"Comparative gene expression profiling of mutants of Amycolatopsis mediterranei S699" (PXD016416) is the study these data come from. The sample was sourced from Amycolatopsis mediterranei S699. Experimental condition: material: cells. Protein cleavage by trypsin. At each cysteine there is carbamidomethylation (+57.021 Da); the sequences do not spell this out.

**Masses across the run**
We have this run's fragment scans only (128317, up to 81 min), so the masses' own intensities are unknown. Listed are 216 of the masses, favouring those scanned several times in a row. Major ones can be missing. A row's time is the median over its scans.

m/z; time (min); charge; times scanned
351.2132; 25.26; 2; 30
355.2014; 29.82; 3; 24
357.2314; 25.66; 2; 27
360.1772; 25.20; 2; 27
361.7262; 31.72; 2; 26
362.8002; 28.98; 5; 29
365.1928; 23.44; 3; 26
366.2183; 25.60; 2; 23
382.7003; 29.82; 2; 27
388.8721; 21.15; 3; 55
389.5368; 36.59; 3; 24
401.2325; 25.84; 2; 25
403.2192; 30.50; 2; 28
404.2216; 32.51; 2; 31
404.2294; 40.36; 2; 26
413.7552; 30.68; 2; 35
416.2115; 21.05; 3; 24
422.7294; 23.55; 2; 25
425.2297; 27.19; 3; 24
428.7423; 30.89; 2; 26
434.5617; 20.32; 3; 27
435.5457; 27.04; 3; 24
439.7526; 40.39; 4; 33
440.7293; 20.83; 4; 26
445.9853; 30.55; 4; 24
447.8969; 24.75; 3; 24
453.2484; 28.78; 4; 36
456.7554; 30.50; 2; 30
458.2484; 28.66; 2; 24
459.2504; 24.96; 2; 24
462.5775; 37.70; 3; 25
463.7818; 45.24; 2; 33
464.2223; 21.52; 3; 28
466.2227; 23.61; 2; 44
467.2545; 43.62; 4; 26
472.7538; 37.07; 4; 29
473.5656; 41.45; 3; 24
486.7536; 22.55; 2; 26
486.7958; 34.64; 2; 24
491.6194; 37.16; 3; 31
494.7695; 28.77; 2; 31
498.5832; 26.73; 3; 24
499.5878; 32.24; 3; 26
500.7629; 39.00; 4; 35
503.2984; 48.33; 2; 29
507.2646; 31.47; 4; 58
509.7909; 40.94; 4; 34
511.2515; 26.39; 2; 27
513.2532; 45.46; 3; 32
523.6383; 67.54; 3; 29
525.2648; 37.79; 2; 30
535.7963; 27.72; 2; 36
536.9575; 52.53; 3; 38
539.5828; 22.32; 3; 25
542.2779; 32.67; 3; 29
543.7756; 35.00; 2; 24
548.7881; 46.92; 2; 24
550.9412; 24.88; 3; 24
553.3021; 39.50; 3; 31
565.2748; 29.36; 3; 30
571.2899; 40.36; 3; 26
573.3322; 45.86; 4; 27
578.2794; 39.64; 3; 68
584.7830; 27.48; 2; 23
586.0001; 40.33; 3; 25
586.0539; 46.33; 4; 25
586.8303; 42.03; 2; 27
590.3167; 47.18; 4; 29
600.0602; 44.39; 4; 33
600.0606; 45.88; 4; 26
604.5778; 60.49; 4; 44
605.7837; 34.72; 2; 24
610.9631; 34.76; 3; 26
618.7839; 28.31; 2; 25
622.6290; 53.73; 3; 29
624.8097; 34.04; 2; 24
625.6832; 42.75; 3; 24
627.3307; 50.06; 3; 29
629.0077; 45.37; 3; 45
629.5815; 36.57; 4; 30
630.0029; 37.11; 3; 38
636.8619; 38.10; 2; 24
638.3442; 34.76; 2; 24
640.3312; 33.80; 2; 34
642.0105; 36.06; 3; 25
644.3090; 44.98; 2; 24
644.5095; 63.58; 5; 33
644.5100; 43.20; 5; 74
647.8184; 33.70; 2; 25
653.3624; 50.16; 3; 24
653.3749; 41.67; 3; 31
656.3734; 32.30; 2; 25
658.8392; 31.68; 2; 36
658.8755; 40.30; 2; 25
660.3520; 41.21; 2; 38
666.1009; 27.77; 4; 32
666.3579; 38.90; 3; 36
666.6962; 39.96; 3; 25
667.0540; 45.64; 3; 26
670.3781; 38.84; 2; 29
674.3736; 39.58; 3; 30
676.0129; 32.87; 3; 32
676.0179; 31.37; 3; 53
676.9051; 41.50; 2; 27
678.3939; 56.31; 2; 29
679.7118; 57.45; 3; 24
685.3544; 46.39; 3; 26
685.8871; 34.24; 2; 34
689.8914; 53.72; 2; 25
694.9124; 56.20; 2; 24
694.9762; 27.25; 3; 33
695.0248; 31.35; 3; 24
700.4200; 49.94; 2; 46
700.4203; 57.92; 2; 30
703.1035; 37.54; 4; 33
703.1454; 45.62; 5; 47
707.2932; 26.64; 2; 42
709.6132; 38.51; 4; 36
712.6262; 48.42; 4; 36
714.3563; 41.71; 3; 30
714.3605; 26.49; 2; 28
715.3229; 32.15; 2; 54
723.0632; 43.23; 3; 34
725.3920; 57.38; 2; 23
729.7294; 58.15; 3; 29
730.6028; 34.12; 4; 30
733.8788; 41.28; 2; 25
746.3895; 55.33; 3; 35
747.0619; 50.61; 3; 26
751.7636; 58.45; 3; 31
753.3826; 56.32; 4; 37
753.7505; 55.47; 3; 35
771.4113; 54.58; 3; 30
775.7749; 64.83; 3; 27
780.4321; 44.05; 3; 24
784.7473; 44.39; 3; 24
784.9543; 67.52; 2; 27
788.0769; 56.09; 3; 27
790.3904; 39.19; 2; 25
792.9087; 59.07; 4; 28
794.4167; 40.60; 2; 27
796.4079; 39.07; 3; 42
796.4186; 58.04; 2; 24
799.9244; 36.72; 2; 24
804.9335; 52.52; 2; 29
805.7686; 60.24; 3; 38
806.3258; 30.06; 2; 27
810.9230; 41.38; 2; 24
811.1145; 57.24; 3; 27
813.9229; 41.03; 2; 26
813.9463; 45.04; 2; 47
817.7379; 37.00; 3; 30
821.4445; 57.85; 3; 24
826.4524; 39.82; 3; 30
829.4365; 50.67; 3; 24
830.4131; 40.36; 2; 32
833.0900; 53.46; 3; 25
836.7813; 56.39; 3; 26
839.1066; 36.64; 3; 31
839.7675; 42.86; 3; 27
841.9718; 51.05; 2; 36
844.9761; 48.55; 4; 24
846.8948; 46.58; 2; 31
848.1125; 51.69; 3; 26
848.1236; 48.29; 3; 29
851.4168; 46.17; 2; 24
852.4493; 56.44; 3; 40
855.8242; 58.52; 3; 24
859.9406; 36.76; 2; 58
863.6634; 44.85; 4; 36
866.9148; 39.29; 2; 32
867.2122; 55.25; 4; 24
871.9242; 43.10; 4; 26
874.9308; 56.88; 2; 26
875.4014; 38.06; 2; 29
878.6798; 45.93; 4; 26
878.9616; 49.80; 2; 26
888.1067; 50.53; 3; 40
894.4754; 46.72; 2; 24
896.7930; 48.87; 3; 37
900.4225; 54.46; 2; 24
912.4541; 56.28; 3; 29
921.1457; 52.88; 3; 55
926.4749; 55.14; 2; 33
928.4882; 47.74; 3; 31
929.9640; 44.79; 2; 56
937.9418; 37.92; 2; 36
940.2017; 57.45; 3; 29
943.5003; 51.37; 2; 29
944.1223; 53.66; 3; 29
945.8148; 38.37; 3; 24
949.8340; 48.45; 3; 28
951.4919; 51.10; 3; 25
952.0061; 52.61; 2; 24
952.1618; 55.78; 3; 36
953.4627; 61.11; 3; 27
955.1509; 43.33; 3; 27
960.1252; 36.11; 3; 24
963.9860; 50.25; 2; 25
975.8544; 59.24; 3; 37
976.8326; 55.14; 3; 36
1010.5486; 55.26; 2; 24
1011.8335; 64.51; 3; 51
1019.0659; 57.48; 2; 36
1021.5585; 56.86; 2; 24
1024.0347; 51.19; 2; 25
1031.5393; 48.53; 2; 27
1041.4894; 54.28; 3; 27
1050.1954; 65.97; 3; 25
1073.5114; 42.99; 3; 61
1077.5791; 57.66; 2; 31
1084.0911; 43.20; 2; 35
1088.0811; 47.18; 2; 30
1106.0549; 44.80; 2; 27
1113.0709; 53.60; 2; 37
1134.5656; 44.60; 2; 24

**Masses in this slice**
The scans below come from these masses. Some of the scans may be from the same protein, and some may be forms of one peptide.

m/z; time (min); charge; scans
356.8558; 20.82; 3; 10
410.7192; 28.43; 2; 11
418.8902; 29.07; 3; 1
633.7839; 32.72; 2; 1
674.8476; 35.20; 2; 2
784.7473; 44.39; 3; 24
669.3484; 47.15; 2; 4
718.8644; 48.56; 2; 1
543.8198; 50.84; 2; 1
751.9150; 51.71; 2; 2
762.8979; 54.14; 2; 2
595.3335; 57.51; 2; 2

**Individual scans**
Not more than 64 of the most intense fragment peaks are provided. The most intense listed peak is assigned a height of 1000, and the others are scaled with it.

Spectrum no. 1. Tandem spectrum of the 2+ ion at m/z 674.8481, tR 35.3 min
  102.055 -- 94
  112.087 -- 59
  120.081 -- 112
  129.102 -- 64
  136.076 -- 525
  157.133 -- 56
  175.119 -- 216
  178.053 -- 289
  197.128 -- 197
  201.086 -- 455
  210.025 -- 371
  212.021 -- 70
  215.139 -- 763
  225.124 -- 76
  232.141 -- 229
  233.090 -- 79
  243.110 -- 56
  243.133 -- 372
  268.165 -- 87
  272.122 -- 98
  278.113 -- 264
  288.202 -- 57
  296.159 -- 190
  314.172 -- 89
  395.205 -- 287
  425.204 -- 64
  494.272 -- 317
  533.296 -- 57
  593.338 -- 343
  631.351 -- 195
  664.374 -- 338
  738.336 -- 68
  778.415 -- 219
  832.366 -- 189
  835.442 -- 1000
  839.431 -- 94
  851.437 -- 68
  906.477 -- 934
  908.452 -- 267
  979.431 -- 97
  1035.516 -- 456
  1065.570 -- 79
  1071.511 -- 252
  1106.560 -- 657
Best match: ELAEAGNAVVYGR
Match probability: 0.99
Could also be: nothing close
Source protein: Molybdopterin-binding oxidoreductase (RAM_46890, A0A9R0P7N0)
Ion assignments:
  102.055 -- 94 <a(1)>
  112.087 -- 59 <imm R-NH3>
  120.081 -- 112 <unknown>
  129.102 -- 64 <unknown>
  136.076 -- 525 <imm Y>
  157.133 -- 56 <unknown>
  175.119 -- 216 <y(1)>
  178.053 -- 289 <unknown>
  197.128 -- 197 <unknown>
  201.086 -- 455 <int(AE)>
  210.025 -- 371 <unknown>
  212.021 -- 70 <unknown>
  215.139 -- 763 <a(2)>
  225.124 -- 76 <b(2)-H2O>
  232.141 -- 229 <y(2)>
  233.090 -- 79 <unknown>
  243.110 -- 56 <int(AGN)>
  243.133 -- 372 <b(2)>
  268.165 -- 87 <unknown>
  272.122 -- 98 <int(AEA)>
  278.113 -- 264 <unknown>
  288.202 -- 57 <unknown>
  296.159 -- 190 <b(3)-H2O>
  314.172 -- 89 <b(3)>
  395.205 -- 287 <y(3)>
  425.204 -- 64 <b(4)-H2O>
  494.272 -- 317 <y(4)>
  533.296 -- 57 <unknown>
  593.338 -- 343 <y(5)>
  631.351 -- 195 <unknown>
  664.374 -- 338 <y(6)>
  738.336 -- 68 <b(8)-H2O>
  778.415 -- 219 <y(7)>
  832.366 -- 189 <unknown>
  835.442 -- 1000 <y(8)>
  839.431 -- 94 <unknown>
  851.437 -- 68 <unknown>
  906.477 -- 934 <y(9)>
  908.452 -- 267 <unknown>
  979.431 -- 97 <unknown>
  1035.516 -- 456 <y(10)>
  1065.570 -- 79 <unknown>
  1071.511 -- 252 <unknown>
  1106.560 -- 657 <y(11)>

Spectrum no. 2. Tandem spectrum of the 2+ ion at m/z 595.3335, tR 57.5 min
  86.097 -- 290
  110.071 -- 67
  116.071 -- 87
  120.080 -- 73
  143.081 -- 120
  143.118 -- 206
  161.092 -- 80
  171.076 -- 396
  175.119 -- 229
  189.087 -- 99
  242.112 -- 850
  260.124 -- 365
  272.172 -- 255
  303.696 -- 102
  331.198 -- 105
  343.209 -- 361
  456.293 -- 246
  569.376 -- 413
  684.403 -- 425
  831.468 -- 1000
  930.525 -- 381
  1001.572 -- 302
Best match: STAVFDLLAPR
Match probability: 0.99
Could also be: nothing close
Source protein: Sporulation and cell division protein SsgA (RAM_27150, A0A9R0P0A2)
Ion assignments:
  86.097 -- 290 <imm L/I>
  110.071 -- 67 <unknown>
  116.071 -- 87 <unknown>
  120.080 -- 73 <imm F>
  143.081 -- 120 <unknown>
  143.118 -- 206 <unknown>
  161.092 -- 80 <a(2)>
  171.076 -- 396 <b(2)-H2O>
  175.119 -- 229 <y(1)>
  189.087 -- 99 <b(2)>
  242.112 -- 850 <b(3)-H2O>
  260.124 -- 365 <b(3)>
  272.172 -- 255 <y(2)>
  303.696 -- 102 <unknown>
  331.198 -- 105 <unknown>
  343.209 -- 361 <y(3)>
  456.293 -- 246 <y(4)>
  569.376 -- 413 <y(5)>
  684.403 -- 425 <y(6)>
  831.468 -- 1000 <y(7)>
  930.525 -- 381 <unknown>
  1001.572 -- 302 <y(9)>

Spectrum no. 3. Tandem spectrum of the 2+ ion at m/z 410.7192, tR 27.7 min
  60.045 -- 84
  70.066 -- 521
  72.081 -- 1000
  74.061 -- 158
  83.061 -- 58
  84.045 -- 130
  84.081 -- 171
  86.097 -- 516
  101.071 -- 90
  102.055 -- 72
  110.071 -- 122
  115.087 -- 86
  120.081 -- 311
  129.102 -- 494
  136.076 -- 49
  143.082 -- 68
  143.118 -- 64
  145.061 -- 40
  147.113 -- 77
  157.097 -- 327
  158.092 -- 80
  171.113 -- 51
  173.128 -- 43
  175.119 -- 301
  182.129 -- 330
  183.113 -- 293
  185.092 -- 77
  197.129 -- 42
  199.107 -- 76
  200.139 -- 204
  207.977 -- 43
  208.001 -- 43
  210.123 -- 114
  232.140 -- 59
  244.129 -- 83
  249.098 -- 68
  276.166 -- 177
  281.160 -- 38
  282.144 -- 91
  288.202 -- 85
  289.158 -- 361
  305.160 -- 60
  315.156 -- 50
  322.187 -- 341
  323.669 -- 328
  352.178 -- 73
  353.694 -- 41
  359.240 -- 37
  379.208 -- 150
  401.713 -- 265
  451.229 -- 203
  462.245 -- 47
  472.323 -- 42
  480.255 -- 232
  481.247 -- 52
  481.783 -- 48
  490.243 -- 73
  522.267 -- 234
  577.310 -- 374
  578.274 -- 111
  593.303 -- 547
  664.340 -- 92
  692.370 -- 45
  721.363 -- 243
Best match: VGSPTFGR
Match probability: 0.99
Could also be: nothing close
Source protein: dTDP-4-dehydrorhamnose 3,5-epimerase (RAM_40920, A0A9R0P5F6)
Ion assignments:
  60.045 -- 84 <imm S>
  70.066 -- 521 <imm P>
  72.081 -- 1000 <imm V>
  74.061 -- 158 <imm T>
  83.061 -- 58 <unknown>
  84.045 -- 130 <unknown>
  84.081 -- 171 <unknown>
  86.097 -- 516 <unknown>
  101.071 -- 90 <unknown>
  102.055 -- 72 <unknown>
  110.071 -- 122 <unknown>
  115.087 -- 86 <unknown>
  120.081 -- 311 <imm F>
  129.102 -- 494 <a(2)>
  136.076 -- 49 <unknown>
  143.082 -- 68 <unknown>
  143.118 -- 64 <unknown>
  145.061 -- 40 <int(GS)>
  147.113 -- 77 <unknown>
  157.097 -- 327 <b(2)>
  158.092 -- 80 <y(1)-NH3>
  171.113 -- 51 <int(PT-CO)>
  173.128 -- 43 <unknown>
  175.119 -- 301 <y(1)>
  182.129 -- 330 <unknown>
  183.113 -- 293 <unknown>
  185.092 -- 77 <int(SP)>
  197.129 -- 42 <unknown>
  199.107 -- 76 <int(PT)>
  200.139 -- 204 <unknown>
  207.977 -- 43 <unknown>
  208.001 -- 43 <unknown>
  210.123 -- 114 <unknown>
  232.140 -- 59 <y(2)>
  244.129 -- 83 <b(3)>
  249.098 -- 68 <unknown>
  276.166 -- 177 <unknown>
  281.160 -- 38 <unknown>
  282.144 -- 91 <unknown>
  288.202 -- 85 <unknown>
  289.158 -- 361 <y(5)++>
  305.160 -- 60 <unknown>
  315.156 -- 50 <unknown>
  322.187 -- 341 <unknown>
  323.669 -- 328 <y(6)-H2O++>
  352.178 -- 73 <y(7)-H2O++>
  353.694 -- 41 <unknown>
  359.240 -- 37 <unknown>
  379.208 -- 150 <y(3)>
  401.713 -- 265 <p-H2O++>
  451.229 -- 203 <unknown>
  462.245 -- 47 <y(4)-H2O>
  472.323 -- 42 <unknown>
  480.255 -- 232 <y(4)>
  481.247 -- 52 <unknown>
  481.783 -- 48 <unknown>
  490.243 -- 73 <unknown>
  522.267 -- 234 <unknown>
  577.310 -- 374 <y(5)>
  578.274 -- 111 <unknown>
  593.303 -- 547 <unknown>
  664.340 -- 92 <y(6)>
  692.370 -- 45 <unknown>
  721.363 -- 243 <y(7)>

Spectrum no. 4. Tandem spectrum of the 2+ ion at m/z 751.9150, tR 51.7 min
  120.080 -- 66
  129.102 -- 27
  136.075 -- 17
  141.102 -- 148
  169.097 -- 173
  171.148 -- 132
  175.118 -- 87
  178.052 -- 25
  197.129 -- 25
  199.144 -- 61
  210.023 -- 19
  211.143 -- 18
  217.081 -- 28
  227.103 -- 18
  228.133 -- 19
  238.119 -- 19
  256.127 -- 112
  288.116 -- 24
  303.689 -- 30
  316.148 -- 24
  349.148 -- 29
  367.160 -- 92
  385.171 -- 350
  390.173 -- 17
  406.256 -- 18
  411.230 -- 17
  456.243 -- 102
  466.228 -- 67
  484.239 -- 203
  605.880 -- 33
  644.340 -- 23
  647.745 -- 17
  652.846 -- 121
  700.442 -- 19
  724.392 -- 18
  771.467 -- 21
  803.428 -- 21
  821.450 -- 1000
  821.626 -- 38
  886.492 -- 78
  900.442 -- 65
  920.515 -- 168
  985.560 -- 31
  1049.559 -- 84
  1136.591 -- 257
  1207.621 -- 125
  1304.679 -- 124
Best match: VVPASEVPSTFTLR
Match probability: 0.99
Could also be: nothing close
Source protein: TNT domain-containing protein (RAM_47905, A0A9R0P923)
Ion assignments:
  120.080 -- 66 <imm F>
  129.102 -- 27 <unknown>
  136.075 -- 17 <unknown>
  141.102 -- 148 <int(PA-CO)>
  169.097 -- 173 <int(PA)>
  171.148 -- 132 <a(2)>
  175.118 -- 87 <y(1)>
  178.052 -- 25 <unknown>
  197.129 -- 25 <int(VP)>
  199.144 -- 61 <b(2)>
  210.023 -- 19 <unknown>
  211.143 -- 18 <unknown>
  217.081 -- 28 <int(SE)>
  227.103 -- 18 <unknown>
  228.133 -- 19 <unknown>
  238.119 -- 19 <int(PAS-H2O)>
  256.127 -- 112 <int(PAS)>
  288.116 -- 24 <int(ASE)>
  303.689 -- 30 <unknown>
  316.148 -- 24 <int(SEV)>
  349.148 -- 29 <unknown>
  367.160 -- 92 <unknown>
  385.171 -- 350 <int(PASE)>
  390.173 -- 17 <unknown>
  406.256 -- 18 <unknown>
  411.230 -- 17 <y(7)++>
  456.243 -- 102 <unknown>
  466.228 -- 67 <unknown>
  484.239 -- 203 <int(PASEV)>
  605.880 -- 33 <unknown>
  644.340 -- 23 <unknown>
  647.745 -- 17 <unknown>
  652.846 -- 121 <y(12)++>
  700.442 -- 19 <unknown>
  724.392 -- 18 <y(6)>
  771.467 -- 21 <unknown>
  803.428 -- 21 <y(7)-H2O>
  821.450 -- 1000 <y(7)>
  821.626 -- 38 <unknown>
  886.492 -- 78 <unknown>
  900.442 -- 65 <unknown>
  920.515 -- 168 <y(8)>
  985.560 -- 31 <unknown>
  1049.559 -- 84 <y(9)>
  1136.591 -- 257 <y(10)>
  1207.621 -- 125 <y(11)>
  1304.679 -- 124 <y(12)>

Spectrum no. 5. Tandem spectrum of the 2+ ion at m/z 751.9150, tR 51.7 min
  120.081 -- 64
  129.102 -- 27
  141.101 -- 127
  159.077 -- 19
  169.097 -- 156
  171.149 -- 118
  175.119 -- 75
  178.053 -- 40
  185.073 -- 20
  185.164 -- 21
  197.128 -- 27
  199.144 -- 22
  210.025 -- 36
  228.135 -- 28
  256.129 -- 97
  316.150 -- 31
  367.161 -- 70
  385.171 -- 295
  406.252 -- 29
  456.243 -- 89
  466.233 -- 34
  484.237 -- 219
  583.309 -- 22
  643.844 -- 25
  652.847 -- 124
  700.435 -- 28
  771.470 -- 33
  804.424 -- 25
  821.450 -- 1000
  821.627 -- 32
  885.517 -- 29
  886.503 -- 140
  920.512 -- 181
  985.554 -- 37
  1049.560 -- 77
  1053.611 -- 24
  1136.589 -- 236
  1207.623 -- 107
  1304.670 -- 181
Same precursor as scan 4 and at about the same time. Shared peaks include that scan's y(1), y(7), y(8), y(9), y(10), y(11), y(12) and y(12)++.
Best match: VVPASEVPSTFTLR
Match probability: 0.99
Could also be: nothing close
Source protein: TNT domain-containing protein (RAM_47905, A0A9R0P923)
Ion assignments:
  120.081 -- 64 <imm F>
  129.102 -- 27 <unknown>
  141.101 -- 127 <int(PA-CO)>
  159.077 -- 19 <int(AS)>
  169.097 -- 156 <int(PA)>
  171.149 -- 118 <a(2)>
  175.119 -- 75 <y(1)>
  178.053 -- 40 <unknown>
  185.073 -- 20 <unknown>
  185.164 -- 21 <unknown>
  197.128 -- 27 <int(VP)>
  199.144 -- 22 <b(2)>
  210.025 -- 36 <unknown>
  228.135 -- 28 <unknown>
  256.129 -- 97 <int(PAS)>
  316.150 -- 31 <int(SEV)>
  367.161 -- 70 <unknown>
  385.171 -- 295 <int(PASE)>
  406.252 -- 29 <unknown>
  456.243 -- 89 <unknown>
  466.233 -- 34 <unknown>
  484.237 -- 219 <int(PASEV)>
  583.309 -- 22 <b(6)>
  643.844 -- 25 <y(12)-H2O++>
  652.847 -- 124 <y(12)++>
  700.435 -- 28 <unknown>
  771.470 -- 33 <unknown>
  804.424 -- 25 <y(7)-NH3>
  821.450 -- 1000 <y(7)>
  821.627 -- 32 <unknown>
  885.517 -- 29 <unknown>
  886.503 -- 140 <unknown>
  920.512 -- 181 <y(8)>
  985.554 -- 37 <unknown>
  1049.560 -- 77 <y(9)>
  1053.611 -- 24 <unknown>
  1136.589 -- 236 <y(10)>
  1207.623 -- 107 <y(11)>
  1304.670 -- 181 <y(12)>

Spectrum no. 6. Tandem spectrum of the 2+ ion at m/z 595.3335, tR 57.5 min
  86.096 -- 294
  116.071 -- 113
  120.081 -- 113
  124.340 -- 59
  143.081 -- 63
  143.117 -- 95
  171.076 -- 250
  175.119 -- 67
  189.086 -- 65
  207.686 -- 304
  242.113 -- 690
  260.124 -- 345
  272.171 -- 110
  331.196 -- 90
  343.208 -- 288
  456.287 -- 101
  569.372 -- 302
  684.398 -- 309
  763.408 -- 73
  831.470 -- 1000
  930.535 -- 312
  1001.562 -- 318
The same precursor as scan 2 and at about the same time. Shared peaks include scan 2's y(1), y(2), y(3), y(4), y(5), y(6), y(7) and y(9).
Best match: STAVFDLLAPR
Match probability: 0.99
Could also be: nothing close
Source protein: Sporulation and cell division protein SsgA (RAM_27150, A0A9R0P0A2)
Ion assignments:
  86.096 -- 294 <imm L/I>
  116.071 -- 113 <unknown>
  120.081 -- 113 <imm F>
  124.340 -- 59 <unknown>
  143.081 -- 63 <unknown>
  143.117 -- 95 <unknown>
  171.076 -- 250 <b(2)-H2O>
  175.119 -- 67 <y(1)>
  189.086 -- 65 <b(2)>
  207.686 -- 304 <unknown>
  242.113 -- 690 <b(3)-H2O>
  260.124 -- 345 <b(3)>
  272.171 -- 110 <y(2)>
  331.196 -- 90 <unknown>
  343.208 -- 288 <y(3)>
  456.287 -- 101 <y(4)>
  569.372 -- 302 <y(5)>
  684.398 -- 309 <y(6)>
  763.408 -- 73 <unknown>
  831.470 -- 1000 <y(7)>
  930.535 -- 312 <y(8)>
  1001.562 -- 318 <y(9)>

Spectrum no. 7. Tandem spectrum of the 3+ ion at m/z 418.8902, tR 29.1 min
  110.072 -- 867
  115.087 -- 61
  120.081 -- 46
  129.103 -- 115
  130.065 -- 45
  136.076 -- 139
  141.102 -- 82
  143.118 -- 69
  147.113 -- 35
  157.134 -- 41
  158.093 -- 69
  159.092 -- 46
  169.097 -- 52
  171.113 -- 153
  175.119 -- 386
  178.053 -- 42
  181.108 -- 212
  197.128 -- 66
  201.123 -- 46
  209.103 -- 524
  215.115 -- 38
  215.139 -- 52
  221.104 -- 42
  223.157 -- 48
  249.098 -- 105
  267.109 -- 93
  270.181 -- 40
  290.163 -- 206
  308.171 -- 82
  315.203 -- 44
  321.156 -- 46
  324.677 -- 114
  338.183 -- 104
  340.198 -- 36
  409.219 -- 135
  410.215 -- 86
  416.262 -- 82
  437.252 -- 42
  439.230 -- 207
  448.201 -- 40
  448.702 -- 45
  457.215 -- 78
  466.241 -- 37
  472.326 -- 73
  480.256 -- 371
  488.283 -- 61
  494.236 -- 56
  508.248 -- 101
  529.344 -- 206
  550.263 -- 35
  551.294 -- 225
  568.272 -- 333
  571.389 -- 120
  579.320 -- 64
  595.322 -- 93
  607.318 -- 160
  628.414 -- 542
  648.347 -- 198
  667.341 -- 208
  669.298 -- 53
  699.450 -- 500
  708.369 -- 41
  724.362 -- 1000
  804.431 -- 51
Best match: LAEHGVPAAAYR
Match probability: 0.99
Could also be: nothing close
Source protein: TNT domain-containing protein (RAM_47905, A0A9R0P923)
Ion assignments:
  110.072 -- 867 <imm H>
  115.087 -- 61 <unknown>
  120.081 -- 46 <unknown>
  129.103 -- 115 <unknown>
  130.065 -- 45 <unknown>
  136.076 -- 139 <imm Y>
  141.102 -- 82 <unknown>
  143.118 -- 69 <unknown>
  147.113 -- 35 <unknown>
  157.134 -- 41 <a(2)>
  158.093 -- 69 <y(1)-NH3>
  159.092 -- 46 <unknown>
  169.097 -- 52 <unknown>
  171.113 -- 153 <unknown>
  175.119 -- 386 <y(1)>
  178.053 -- 42 <unknown>
  181.108 -- 212 <unknown>
  197.128 -- 66 <unknown>
  201.123 -- 46 <unknown>
  209.103 -- 524 <unknown>
  215.115 -- 38 <unknown>
  215.139 -- 52 <unknown>
  221.104 -- 42 <unknown>
  223.157 -- 48 <unknown>
  249.098 -- 105 <unknown>
  267.109 -- 93 <unknown>
  270.181 -- 40 <unknown>
  290.163 -- 206 <unknown>
  308.171 -- 82 <unknown>
  315.203 -- 44 <unknown>
  321.156 -- 46 <y(2)-NH3>
  324.677 -- 114 <y(6)++>
  338.183 -- 104 <y(2)>
  340.198 -- 36 <unknown>
  409.219 -- 135 <y(3)>
  410.215 -- 86 <unknown>
  416.262 -- 82 <unknown>
  437.252 -- 42 <unknown>
  439.230 -- 207 <unknown>
  448.201 -- 40 <unknown>
  448.702 -- 45 <unknown>
  457.215 -- 78 <unknown>
  466.241 -- 37 <unknown>
  472.326 -- 73 <unknown>
  480.256 -- 371 <y(4)>
  488.283 -- 61 <unknown>
  494.236 -- 56 <unknown>
  508.248 -- 101 <b(5)>
  529.344 -- 206 <unknown>
  550.263 -- 35 <unknown>
  551.294 -- 225 <y(5)>
  568.272 -- 333 <unknown>
  571.389 -- 120 <unknown>
  579.320 -- 64 <a(6)>
  595.322 -- 93 <unknown>
  607.318 -- 160 <b(6)>
  628.414 -- 542 <unknown>
  648.347 -- 198 <y(6)>
  667.341 -- 208 <unknown>
  669.298 -- 53 <unknown>
  699.450 -- 500 <unknown>
  708.369 -- 41 <unknown>
  724.362 -- 1000 <unknown>
  804.431 -- 51 <y(8)>
Another precursor seems to contribute: HAVIALGR, 2+, precursor 418.76. Ions: b(2) 209.103, b(3) 308.171, y(4) 416.262, y(5) 529.344, y(6) 628.414, y(7) 699.450

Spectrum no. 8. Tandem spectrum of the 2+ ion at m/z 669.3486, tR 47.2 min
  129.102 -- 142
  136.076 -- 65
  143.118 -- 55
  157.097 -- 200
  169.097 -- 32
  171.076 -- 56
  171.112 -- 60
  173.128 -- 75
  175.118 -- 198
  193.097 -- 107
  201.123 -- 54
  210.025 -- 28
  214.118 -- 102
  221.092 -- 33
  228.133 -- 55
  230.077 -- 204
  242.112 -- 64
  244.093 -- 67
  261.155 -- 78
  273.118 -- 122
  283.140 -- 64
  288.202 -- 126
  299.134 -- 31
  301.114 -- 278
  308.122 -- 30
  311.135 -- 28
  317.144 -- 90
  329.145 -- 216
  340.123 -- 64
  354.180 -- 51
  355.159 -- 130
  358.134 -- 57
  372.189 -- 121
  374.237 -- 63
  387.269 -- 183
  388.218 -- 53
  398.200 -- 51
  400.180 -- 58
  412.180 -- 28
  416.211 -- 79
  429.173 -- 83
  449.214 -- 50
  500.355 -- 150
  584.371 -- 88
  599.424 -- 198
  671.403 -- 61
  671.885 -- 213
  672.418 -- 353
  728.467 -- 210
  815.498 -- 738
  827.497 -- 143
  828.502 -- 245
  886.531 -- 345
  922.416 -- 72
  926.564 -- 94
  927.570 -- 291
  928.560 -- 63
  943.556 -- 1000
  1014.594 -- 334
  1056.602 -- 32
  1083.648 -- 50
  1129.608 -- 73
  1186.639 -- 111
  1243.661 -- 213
Best match: not identified

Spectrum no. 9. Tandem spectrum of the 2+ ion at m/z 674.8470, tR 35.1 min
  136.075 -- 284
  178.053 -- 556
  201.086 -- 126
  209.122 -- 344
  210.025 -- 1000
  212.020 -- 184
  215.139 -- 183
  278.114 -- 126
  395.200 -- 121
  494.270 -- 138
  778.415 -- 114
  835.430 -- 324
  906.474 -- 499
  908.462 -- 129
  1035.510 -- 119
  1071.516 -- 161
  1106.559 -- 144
The same precursor as scan 1 and at about the same time. The peaks in common include scan 1's y(3), y(4), y(7), y(8), y(9), y(10) and y(11).
Best match: ELAEAGNAVVYGR
Match probability: 0.99
Could also be: nothing close
Source protein: Molybdopterin-binding oxidoreductase (RAM_46890, A0A9R0P7N0)
Ion assignments:
  136.075 -- 284 <imm Y>
  178.053 -- 556 <unknown>
  201.086 -- 126 <int(AE)>
  209.122 -- 344 <unknown>
  210.025 -- 1000 <unknown>
  212.020 -- 184 <unknown>
  215.139 -- 183 <a(2)>
  278.114 -- 126 <unknown>
  395.200 -- 121 <y(3)>
  494.270 -- 138 <y(4)>
  778.415 -- 114 <y(7)>
  835.430 -- 324 <y(8)>
  906.474 -- 499 <y(9)>
  908.462 -- 129 <unknown>
  1035.510 -- 119 <y(10)>
  1071.516 -- 161 <unknown>
  1106.559 -- 144 <y(11)>

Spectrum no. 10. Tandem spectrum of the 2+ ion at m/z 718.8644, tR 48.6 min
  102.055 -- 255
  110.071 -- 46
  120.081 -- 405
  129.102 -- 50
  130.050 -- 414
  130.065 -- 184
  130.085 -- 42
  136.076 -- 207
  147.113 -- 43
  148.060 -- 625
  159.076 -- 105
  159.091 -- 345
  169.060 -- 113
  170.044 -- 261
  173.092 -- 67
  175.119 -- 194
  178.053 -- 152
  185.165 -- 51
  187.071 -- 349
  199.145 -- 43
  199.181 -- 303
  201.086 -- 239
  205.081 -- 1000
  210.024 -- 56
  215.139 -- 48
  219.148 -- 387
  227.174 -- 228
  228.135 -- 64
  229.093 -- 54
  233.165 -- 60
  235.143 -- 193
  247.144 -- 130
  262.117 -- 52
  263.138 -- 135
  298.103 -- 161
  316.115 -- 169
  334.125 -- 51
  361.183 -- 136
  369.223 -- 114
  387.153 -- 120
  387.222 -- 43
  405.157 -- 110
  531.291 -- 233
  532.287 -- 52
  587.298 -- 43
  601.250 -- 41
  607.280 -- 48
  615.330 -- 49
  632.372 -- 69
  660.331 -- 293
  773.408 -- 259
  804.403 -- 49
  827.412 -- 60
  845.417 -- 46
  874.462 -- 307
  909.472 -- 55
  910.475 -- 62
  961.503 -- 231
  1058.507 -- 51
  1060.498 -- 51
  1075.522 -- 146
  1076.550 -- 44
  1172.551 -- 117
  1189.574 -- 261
Best match: not identified

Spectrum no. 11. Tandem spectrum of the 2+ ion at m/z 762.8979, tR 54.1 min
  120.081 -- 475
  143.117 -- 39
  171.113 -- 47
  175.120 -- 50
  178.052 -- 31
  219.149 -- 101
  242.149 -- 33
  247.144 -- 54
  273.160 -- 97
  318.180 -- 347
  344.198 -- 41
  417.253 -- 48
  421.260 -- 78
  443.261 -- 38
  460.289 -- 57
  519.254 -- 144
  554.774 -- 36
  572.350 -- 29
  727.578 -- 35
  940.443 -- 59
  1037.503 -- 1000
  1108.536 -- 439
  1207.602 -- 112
Best match: GLFVAPFQEDVFR
Match probability: 0.99
Could also be: nothing close
Source protein: dTDP-4-dehydrorhamnose 3,5-epimerase (RAM_40920, A0A9R0P5F6)
Ion assignments:
  120.081 -- 475 <imm F>
  143.117 -- 39 <a(2)>
  171.113 -- 47 <b(2)>
  175.120 -- 50 <y(1)>
  178.052 -- 31 <unknown>
  219.149 -- 101 <int(FV-CO)>
  242.149 -- 33 <unknown>
  247.144 -- 54 <int(FV)>
  273.160 -- 97 <unknown>
  318.180 -- 347 <b(3)>
  344.198 -- 41 <unknown>
  417.253 -- 48 <b(4)>
  421.260 -- 78 <y(3)>
  443.261 -- 38 <unknown>
  460.289 -- 57 <unknown>
  519.254 -- 144 <y(8)++>
  554.774 -- 36 <y(9)++>
  572.350 -- 29 <unknown>
  727.578 -- 35 <unknown>
  940.443 -- 59 <y(7)>
  1037.503 -- 1000 <y(8)>
  1108.536 -- 439 <y(9)>
  1207.602 -- 112 <y(10)>

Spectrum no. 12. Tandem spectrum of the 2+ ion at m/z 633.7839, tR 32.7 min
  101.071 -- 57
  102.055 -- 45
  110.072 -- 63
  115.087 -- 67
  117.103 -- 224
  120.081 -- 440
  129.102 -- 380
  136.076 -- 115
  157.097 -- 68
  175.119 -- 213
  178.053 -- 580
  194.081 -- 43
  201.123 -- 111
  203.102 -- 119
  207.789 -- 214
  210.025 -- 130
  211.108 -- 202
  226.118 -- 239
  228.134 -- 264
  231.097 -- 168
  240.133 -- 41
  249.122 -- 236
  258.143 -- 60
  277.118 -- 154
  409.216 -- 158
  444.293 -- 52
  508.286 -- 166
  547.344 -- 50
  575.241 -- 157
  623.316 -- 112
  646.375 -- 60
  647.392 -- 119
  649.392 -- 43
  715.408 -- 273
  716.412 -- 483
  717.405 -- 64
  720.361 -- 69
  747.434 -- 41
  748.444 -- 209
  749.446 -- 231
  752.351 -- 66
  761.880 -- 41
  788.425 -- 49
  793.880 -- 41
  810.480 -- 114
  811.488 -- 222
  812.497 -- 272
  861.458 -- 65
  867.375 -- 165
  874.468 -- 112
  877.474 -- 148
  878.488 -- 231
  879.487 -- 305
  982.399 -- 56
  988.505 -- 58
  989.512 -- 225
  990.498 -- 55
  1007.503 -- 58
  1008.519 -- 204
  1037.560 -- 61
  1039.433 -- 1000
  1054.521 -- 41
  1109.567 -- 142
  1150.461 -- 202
Best match: VQGDDEDVFSR
Match probability: 0.99
Could also be: nothing close
Source protein: Molybdopterin-binding oxidoreductase (RAM_46890, A0A9R0P7N0)
Ion assignments:
  101.071 -- 57 <imm Q>
  102.055 -- 45 <imm E>
  110.072 -- 63 <unknown>
  115.087 -- 67 <unknown>
  117.103 -- 224 <unknown>
  120.081 -- 440 <imm F>
  129.102 -- 380 <unknown>
  136.076 -- 115 <unknown>
  157.097 -- 68 <unknown>
  175.119 -- 213 <y(1)>
  178.053 -- 580 <unknown>
  194.081 -- 43 <unknown>
  201.123 -- 111 <unknown>
  203.102 -- 119 <unknown>
  207.789 -- 214 <unknown>
  210.025 -- 130 <unknown>
  211.108 -- 202 <b(2)-NH3>
  226.118 -- 239 <unknown>
  228.134 -- 264 <b(2)>
  231.097 -- 168 <unknown>
  240.133 -- 41 <unknown>
  249.122 -- 236 <unknown>
  258.143 -- 60 <unknown>
  277.118 -- 154 <unknown>
  409.216 -- 158 <y(3)>
  444.293 -- 52 <unknown>
  508.286 -- 166 <y(4)>
  547.344 -- 50 <unknown>
  575.241 -- 157 <y(10)-H2O++>
  623.316 -- 112 <y(5)>
  646.375 -- 60 <unknown>
  647.392 -- 119 <unknown>
  649.392 -- 43 <unknown>
  715.408 -- 273 <unknown>
  716.412 -- 483 <unknown>
  717.405 -- 64 <unknown>
  720.361 -- 69 <unknown>
  747.434 -- 41 <unknown>
  748.444 -- 209 <unknown>
  749.446 -- 231 <unknown>
  752.351 -- 66 <y(6)>
  761.880 -- 41 <unknown>
  788.425 -- 49 <unknown>
  793.880 -- 41 <unknown>
  810.480 -- 114 <unknown>
  811.488 -- 222 <unknown>
  812.497 -- 272 <unknown>
  861.458 -- 65 <unknown>
  867.375 -- 165 <y(7)>
  874.468 -- 112 <unknown>
  877.474 -- 148 <unknown>
  878.488 -- 231 <unknown>
  879.487 -- 305 <unknown>
  982.399 -- 56 <y(8)>
  988.505 -- 58 <unknown>
  989.512 -- 225 <unknown>
  990.498 -- 55 <unknown>
  1007.503 -- 58 <unknown>
  1008.519 -- 204 <unknown>
  1037.560 -- 61 <unknown>
  1039.433 -- 1000 <y(9)>
  1054.521 -- 41 <unknown>
  1109.567 -- 142 <unknown>
  1150.461 -- 202 <y(10)-NH3>

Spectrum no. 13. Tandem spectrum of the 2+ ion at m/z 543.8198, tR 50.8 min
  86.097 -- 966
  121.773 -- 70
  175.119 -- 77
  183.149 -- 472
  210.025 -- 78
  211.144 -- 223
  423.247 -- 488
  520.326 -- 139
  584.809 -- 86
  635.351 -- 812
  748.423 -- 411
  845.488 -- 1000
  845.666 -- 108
Best match: AGLPLDVVFR
Match probability: 0.99
Could also be: nothing close
Source protein: TNT domain-containing protein (RAM_47905, A0A9R0P923)
Ion assignments:
  86.097 -- 966 <imm L/I>
  121.773 -- 70 <unknown>
  175.119 -- 77 <y(1)>
  183.149 -- 472 <int(LP-CO)>
  210.025 -- 78 <unknown>
  211.144 -- 223 <int(LP)>
  423.247 -- 488 <y(7)++>
  520.326 -- 139 <y(4)>
  584.809 -- 86 <unknown>
  635.351 -- 812 <y(5)>
  748.423 -- 411 <unknown>
  845.488 -- 1000 <y(7)>
  845.666 -- 108 <unknown>

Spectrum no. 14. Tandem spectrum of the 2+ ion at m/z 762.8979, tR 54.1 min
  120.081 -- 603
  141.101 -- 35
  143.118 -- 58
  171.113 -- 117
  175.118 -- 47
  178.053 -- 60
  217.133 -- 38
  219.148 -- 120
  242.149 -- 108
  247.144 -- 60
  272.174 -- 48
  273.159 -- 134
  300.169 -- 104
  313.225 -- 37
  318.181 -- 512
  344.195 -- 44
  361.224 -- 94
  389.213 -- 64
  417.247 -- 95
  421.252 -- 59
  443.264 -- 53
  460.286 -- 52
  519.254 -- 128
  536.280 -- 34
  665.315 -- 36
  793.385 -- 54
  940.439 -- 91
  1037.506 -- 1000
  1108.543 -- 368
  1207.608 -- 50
The same precursor as scan 11 and at about the same time. The peaks in common include scan 11's b(4), y(1), y(3), y(7), y(8), y(8)++, y(9) and y(10).
Best match: GLFVAPFQEDVFR
Match probability: 0.99
Could also be: nothing close
Source protein: dTDP-4-dehydrorhamnose 3,5-epimerase (RAM_40920, A0A9R0P5F6)
Ion assignments:
  120.081 -- 603 <imm F>
  141.101 -- 35 <unknown>
  143.118 -- 58 <a(2)>
  171.113 -- 117 <b(2)>
  175.118 -- 47 <y(1)>
  178.053 -- 60 <unknown>
  217.133 -- 38 <unknown>
  219.148 -- 120 <int(FV-CO)>
  242.149 -- 108 <unknown>
  247.144 -- 60 <int(FV)>
  272.174 -- 48 <unknown>
  273.159 -- 134 <unknown>
  300.169 -- 104 <b(3)-H2O>
  313.225 -- 37 <unknown>
  318.181 -- 512 <b(3)>
  344.195 -- 44 <unknown>
  361.224 -- 94 <unknown>
  389.213 -- 64 <unknown>
  417.247 -- 95 <b(4)>
  421.252 -- 59 <y(3)>
  443.264 -- 53 <unknown>
  460.286 -- 52 <unknown>
  519.254 -- 128 <y(8)++>
  536.280 -- 34 <y(4)>
  665.315 -- 36 <y(5)>
  793.385 -- 54 <y(6)>
  940.439 -- 91 <y(7)>
  1037.506 -- 1000 <y(8)>
  1108.543 -- 368 <y(9)>
  1207.608 -- 50 <y(10)>

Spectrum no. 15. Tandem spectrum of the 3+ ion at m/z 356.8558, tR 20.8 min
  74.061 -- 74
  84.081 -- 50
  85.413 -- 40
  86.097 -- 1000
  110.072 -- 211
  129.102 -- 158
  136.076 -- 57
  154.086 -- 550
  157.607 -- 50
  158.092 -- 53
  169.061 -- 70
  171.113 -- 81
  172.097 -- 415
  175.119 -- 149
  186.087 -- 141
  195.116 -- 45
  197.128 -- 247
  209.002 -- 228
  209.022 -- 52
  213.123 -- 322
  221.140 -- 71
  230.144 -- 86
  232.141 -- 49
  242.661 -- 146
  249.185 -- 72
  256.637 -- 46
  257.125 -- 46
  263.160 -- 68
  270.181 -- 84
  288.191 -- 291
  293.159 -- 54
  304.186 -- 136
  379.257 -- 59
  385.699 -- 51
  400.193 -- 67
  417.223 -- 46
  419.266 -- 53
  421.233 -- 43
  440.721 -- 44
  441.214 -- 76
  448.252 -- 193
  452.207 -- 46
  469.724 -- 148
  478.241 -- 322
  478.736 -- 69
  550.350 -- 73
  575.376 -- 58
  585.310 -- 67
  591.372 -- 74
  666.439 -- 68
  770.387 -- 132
Best match: LGQANHSVSR
Match probability: 0.99
Could also be: nothing close
Source protein: dTDP-4-dehydrorhamnose 3,5-epimerase (RAM_40920, A0A9R0P5F6)
Ion assignments:
  74.061 -- 74 <unknown>
  84.081 -- 50 <unknown>
  85.413 -- 40 <unknown>
  86.097 -- 1000 <imm L/I>
  110.072 -- 211 <imm H>
  129.102 -- 158 <unknown>
  136.076 -- 57 <unknown>
  154.086 -- 550 <unknown>
  157.607 -- 50 <unknown>
  158.092 -- 53 <y(1)-NH3>
  169.061 -- 70 <unknown>
  171.113 -- 81 <b(2)>
  172.097 -- 415 <unknown>
  175.119 -- 149 <y(1)>
  186.087 -- 141 <unknown>
  195.116 -- 45 <unknown>
  197.128 -- 247 <unknown>
  209.002 -- 228 <unknown>
  209.022 -- 52 <unknown>
  213.123 -- 322 <unknown>
  221.140 -- 71 <unknown>
  230.144 -- 86 <unknown>
  232.141 -- 49 <unknown>
  242.661 -- 146 <unknown>
  249.185 -- 72 <unknown>
  256.637 -- 46 <unknown>
  257.125 -- 46 <int(GQA)>
  263.160 -- 68 <unknown>
  270.181 -- 84 <unknown>
  288.191 -- 291 <unknown>
  293.159 -- 54 <y(5)++>
  304.186 -- 136 <unknown>
  379.257 -- 59 <unknown>
  385.699 -- 51 <y(7)++>
  400.193 -- 67 <unknown>
  417.223 -- 46 <unknown>
  419.266 -- 53 <unknown>
  421.233 -- 43 <unknown>
  440.721 -- 44 <y(8)-H2O++>
  441.214 -- 76 <y(8)-NH3++>
  448.252 -- 193 <y(4)>
  452.207 -- 46 <unknown>
  469.724 -- 148 <y(9)-NH3++>
  478.241 -- 322 <y(9)++>
  478.736 -- 69 <unknown>
  550.350 -- 73 <unknown>
  575.376 -- 58 <unknown>
  585.310 -- 67 <y(5)>
  591.372 -- 74 <unknown>
  666.439 -- 68 <unknown>
  770.387 -- 132 <y(7)>

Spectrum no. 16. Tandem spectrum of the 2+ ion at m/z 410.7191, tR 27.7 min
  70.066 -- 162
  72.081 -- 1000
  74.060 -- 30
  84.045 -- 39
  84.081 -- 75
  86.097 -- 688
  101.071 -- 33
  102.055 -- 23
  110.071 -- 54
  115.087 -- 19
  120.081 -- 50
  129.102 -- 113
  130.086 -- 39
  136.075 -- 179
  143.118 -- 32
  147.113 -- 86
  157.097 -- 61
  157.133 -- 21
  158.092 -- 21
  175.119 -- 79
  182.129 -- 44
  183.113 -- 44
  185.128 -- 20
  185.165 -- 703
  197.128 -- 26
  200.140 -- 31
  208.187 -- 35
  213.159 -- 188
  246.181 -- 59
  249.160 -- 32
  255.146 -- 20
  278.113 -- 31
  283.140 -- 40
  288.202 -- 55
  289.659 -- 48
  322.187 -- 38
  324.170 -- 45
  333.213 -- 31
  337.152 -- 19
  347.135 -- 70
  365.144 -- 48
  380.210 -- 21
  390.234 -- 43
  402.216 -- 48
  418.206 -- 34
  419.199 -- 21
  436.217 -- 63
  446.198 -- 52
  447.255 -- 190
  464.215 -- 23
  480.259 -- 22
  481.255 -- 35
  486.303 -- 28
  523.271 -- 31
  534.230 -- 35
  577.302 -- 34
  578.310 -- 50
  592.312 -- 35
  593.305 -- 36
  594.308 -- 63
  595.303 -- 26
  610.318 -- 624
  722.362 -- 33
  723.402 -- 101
The same precursor as scan 3 and at about the same time. Recurring here: that scan's b(2), y(1), y(4) and y(5).
Best match: VGSPTFGR
Match probability: 0.65
Could also be: nothing close
Source protein: dTDP-4-dehydrorhamnose 3,5-epimerase (RAM_40920, A0A9R0P5F6), if the peptide is right
Ion assignments:
  70.066 -- 162 <imm P>
  72.081 -- 1000 <imm V>
  74.060 -- 30 <imm T>
  84.045 -- 39 <unknown>
  84.081 -- 75 <unknown>
  86.097 -- 688 <unknown>
  101.071 -- 33 <unknown>
  102.055 -- 23 <unknown>
  110.071 -- 54 <unknown>
  115.087 -- 19 <unknown>
  120.081 -- 50 <imm F>
  129.102 -- 113 <a(2)>
  130.086 -- 39 <unknown>
  136.075 -- 179 <unknown>
  143.118 -- 32 <unknown>
  147.113 -- 86 <unknown>
  157.097 -- 61 <b(2)>
  157.133 -- 21 <unknown>
  158.092 -- 21 <y(1)-NH3>
  175.119 -- 79 <y(1)>
  182.129 -- 44 <unknown>
  183.113 -- 44 <unknown>
  185.128 -- 20 <unknown>
  185.165 -- 703 <unknown>
  197.128 -- 26 <unknown>
  200.140 -- 31 <unknown>
  208.187 -- 35 <unknown>
  213.159 -- 188 <unknown>
  246.181 -- 59 <unknown>
  249.160 -- 32 <unknown>
  255.146 -- 20 <unknown>
  278.113 -- 31 <unknown>
  283.140 -- 40 <unknown>
  288.202 -- 55 <unknown>
  289.659 -- 48 <unknown>
  322.187 -- 38 <unknown>
  324.170 -- 45 <unknown>
  333.213 -- 31 <unknown>
  337.152 -- 19 <unknown>
  347.135 -- 70 <unknown>
  365.144 -- 48 <unknown>
  380.210 -- 21 <unknown>
  390.234 -- 43 <unknown>
  402.216 -- 48 <unknown>
  418.206 -- 34 <unknown>
  419.199 -- 21 <unknown>
  436.217 -- 63 <unknown>
  446.198 -- 52 <unknown>
  447.255 -- 190 <unknown>
  464.215 -- 23 <unknown>
  480.259 -- 22 <y(4)>
  481.255 -- 35 <unknown>
  486.303 -- 28 <unknown>
  523.271 -- 31 <unknown>
  534.230 -- 35 <unknown>
  577.302 -- 34 <y(5)>
  578.310 -- 50 <unknown>
  592.312 -- 35 <unknown>
  593.305 -- 36 <unknown>
  594.308 -- 63 <unknown>
  595.303 -- 26 <unknown>
  610.318 -- 624 <unknown>
  722.362 -- 33 <unknown>
  723.402 -- 101 <unknown>

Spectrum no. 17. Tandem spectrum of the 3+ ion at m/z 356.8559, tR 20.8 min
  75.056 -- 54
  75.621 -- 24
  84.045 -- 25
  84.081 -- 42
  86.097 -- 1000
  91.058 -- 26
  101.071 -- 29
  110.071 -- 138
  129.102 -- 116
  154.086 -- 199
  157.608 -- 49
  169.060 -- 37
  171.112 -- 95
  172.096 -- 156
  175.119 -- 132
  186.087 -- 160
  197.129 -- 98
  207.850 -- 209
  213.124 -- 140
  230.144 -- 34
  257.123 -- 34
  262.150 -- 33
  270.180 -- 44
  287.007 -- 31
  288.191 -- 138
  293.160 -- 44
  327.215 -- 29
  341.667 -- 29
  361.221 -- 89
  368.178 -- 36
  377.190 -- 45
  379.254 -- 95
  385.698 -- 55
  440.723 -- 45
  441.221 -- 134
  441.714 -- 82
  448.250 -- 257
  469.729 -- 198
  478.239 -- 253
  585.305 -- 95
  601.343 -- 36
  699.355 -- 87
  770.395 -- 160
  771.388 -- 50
The same precursor as scan 15 and at about the same time. The peaks in common include scan 15's b(2), y(1), y(4), y(5), y(5)++, y(7), y(7)++ and y(9)++.
Best match: LGQANHSVSR
Match probability: 0.99
Could also be: nothing close
Source protein: dTDP-4-dehydrorhamnose 3,5-epimerase (RAM_40920, A0A9R0P5F6)
Ion assignments:
  75.056 -- 54 <unknown>
  75.621 -- 24 <unknown>
  84.045 -- 25 <imm Q-NH3>
  84.081 -- 42 <unknown>
  86.097 -- 1000 <imm L/I>
  91.058 -- 26 <unknown>
  101.071 -- 29 <imm Q>
  110.071 -- 138 <imm H>
  129.102 -- 116 <unknown>
  154.086 -- 199 <unknown>
  157.608 -- 49 <unknown>
  169.060 -- 37 <unknown>
  171.112 -- 95 <b(2)>
  172.096 -- 156 <unknown>
  175.119 -- 132 <y(1)>
  186.087 -- 160 <int(GQ)>
  197.129 -- 98 <unknown>
  207.850 -- 209 <unknown>
  213.124 -- 140 <unknown>
  230.144 -- 34 <unknown>
  257.123 -- 34 <int(GQA)>
  262.150 -- 33 <y(2)>
  270.180 -- 44 <unknown>
  287.007 -- 31 <unknown>
  288.191 -- 138 <unknown>
  293.160 -- 44 <y(5)++>
  327.215 -- 29 <unknown>
  341.667 -- 29 <y(6)-NH3++>
  361.221 -- 89 <y(3)>
  368.178 -- 36 <unknown>
  377.190 -- 45 <y(7)-NH3++>
  379.254 -- 95 <unknown>
  385.698 -- 55 <y(7)++>
  440.723 -- 45 <y(8)-H2O++>
  441.221 -- 134 <y(8)-NH3++>
  441.714 -- 82 <unknown>
  448.250 -- 257 <y(4)>
  469.729 -- 198 <y(9)-NH3++>
  478.239 -- 253 <y(9)++>
  585.305 -- 95 <y(5)>
  601.343 -- 36 <unknown>
  699.355 -- 87 <y(6)>
  770.395 -- 160 <y(7)>
  771.388 -- 50 <unknown>

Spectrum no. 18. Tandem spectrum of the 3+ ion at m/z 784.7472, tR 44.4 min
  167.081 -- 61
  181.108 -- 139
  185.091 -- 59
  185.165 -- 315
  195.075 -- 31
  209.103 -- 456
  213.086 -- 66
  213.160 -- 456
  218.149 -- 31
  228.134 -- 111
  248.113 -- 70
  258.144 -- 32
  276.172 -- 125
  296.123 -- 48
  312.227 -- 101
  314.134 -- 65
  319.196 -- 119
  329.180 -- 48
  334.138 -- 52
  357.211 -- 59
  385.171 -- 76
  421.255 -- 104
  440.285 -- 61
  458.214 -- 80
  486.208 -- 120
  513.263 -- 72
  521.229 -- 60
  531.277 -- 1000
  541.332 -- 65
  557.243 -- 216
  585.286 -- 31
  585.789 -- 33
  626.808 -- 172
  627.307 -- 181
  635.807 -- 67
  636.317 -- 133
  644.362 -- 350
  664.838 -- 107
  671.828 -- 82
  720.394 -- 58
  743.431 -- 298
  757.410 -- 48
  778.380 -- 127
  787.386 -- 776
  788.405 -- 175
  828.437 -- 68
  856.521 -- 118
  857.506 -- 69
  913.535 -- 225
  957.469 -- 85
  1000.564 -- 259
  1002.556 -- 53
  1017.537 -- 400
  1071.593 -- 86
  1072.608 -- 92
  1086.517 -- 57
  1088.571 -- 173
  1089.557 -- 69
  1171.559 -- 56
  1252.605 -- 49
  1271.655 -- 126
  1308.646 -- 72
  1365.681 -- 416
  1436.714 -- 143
Best match: not identified

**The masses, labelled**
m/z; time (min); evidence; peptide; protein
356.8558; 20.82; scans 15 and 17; LGQANHSVSR; dTDP-4-dehydrorhamnose 3,5-epimerase (A0A9R0P5F6)
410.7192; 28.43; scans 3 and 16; VGSPTFGR; dTDP-4-dehydrorhamnose 3,5-epimerase (A0A9R0P5F6)
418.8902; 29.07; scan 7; LAEHGVPAAAYR; TNT domain-containing protein (A0A9R0P923)
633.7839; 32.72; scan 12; VQGDDEDVFSR; Molybdopterin-binding oxidoreductase (A0A9R0P7N0)
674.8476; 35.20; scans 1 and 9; ELAEAGNAVVYGR; Molybdopterin-binding oxidoreductase (A0A9R0P7N0)
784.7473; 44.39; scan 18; no label; -
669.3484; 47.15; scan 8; no label; -
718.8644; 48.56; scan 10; no label; -
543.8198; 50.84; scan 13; AGLPLDVVFR; TNT domain-containing protein (A0A9R0P923)
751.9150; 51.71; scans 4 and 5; VVPASEVPSTFTLR; TNT domain-containing protein (A0A9R0P923)
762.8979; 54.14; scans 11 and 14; GLFVAPFQEDVFR; dTDP-4-dehydrorhamnose 3,5-epimerase (A0A9R0P5F6)
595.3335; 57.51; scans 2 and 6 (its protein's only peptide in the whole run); STAVFDLLAPR; Sporulation and cell division protein SsgA (A0A9R0P0A2) (rests on one peptide)

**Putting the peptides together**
- Scans 1, 9 and 12: 2 peptides of Molybdopterin-binding oxidoreductase (RAM_46890, A0A9R0P7N0). These scans cover residues 30-40 and 285-297 of its 714 residues.
- Scans 3, 11, 14, 15 and 17: 3 peptides of dTDP-4-dehydrorhamnose 3,5-epimerase (RAM_40920, A0A9R0P5F6). These scans cover residues 24-36, 45-54 and 90-97 of its 201 residues. Scan 16 may belong here too.
- Scans 4, 5, 7 and 13: 3 peptides of TNT domain-containing protein (RAM_47905, A0A9R0P923). These scans cover residues 53-66, 278-287 and 447-458 of its 629 residues.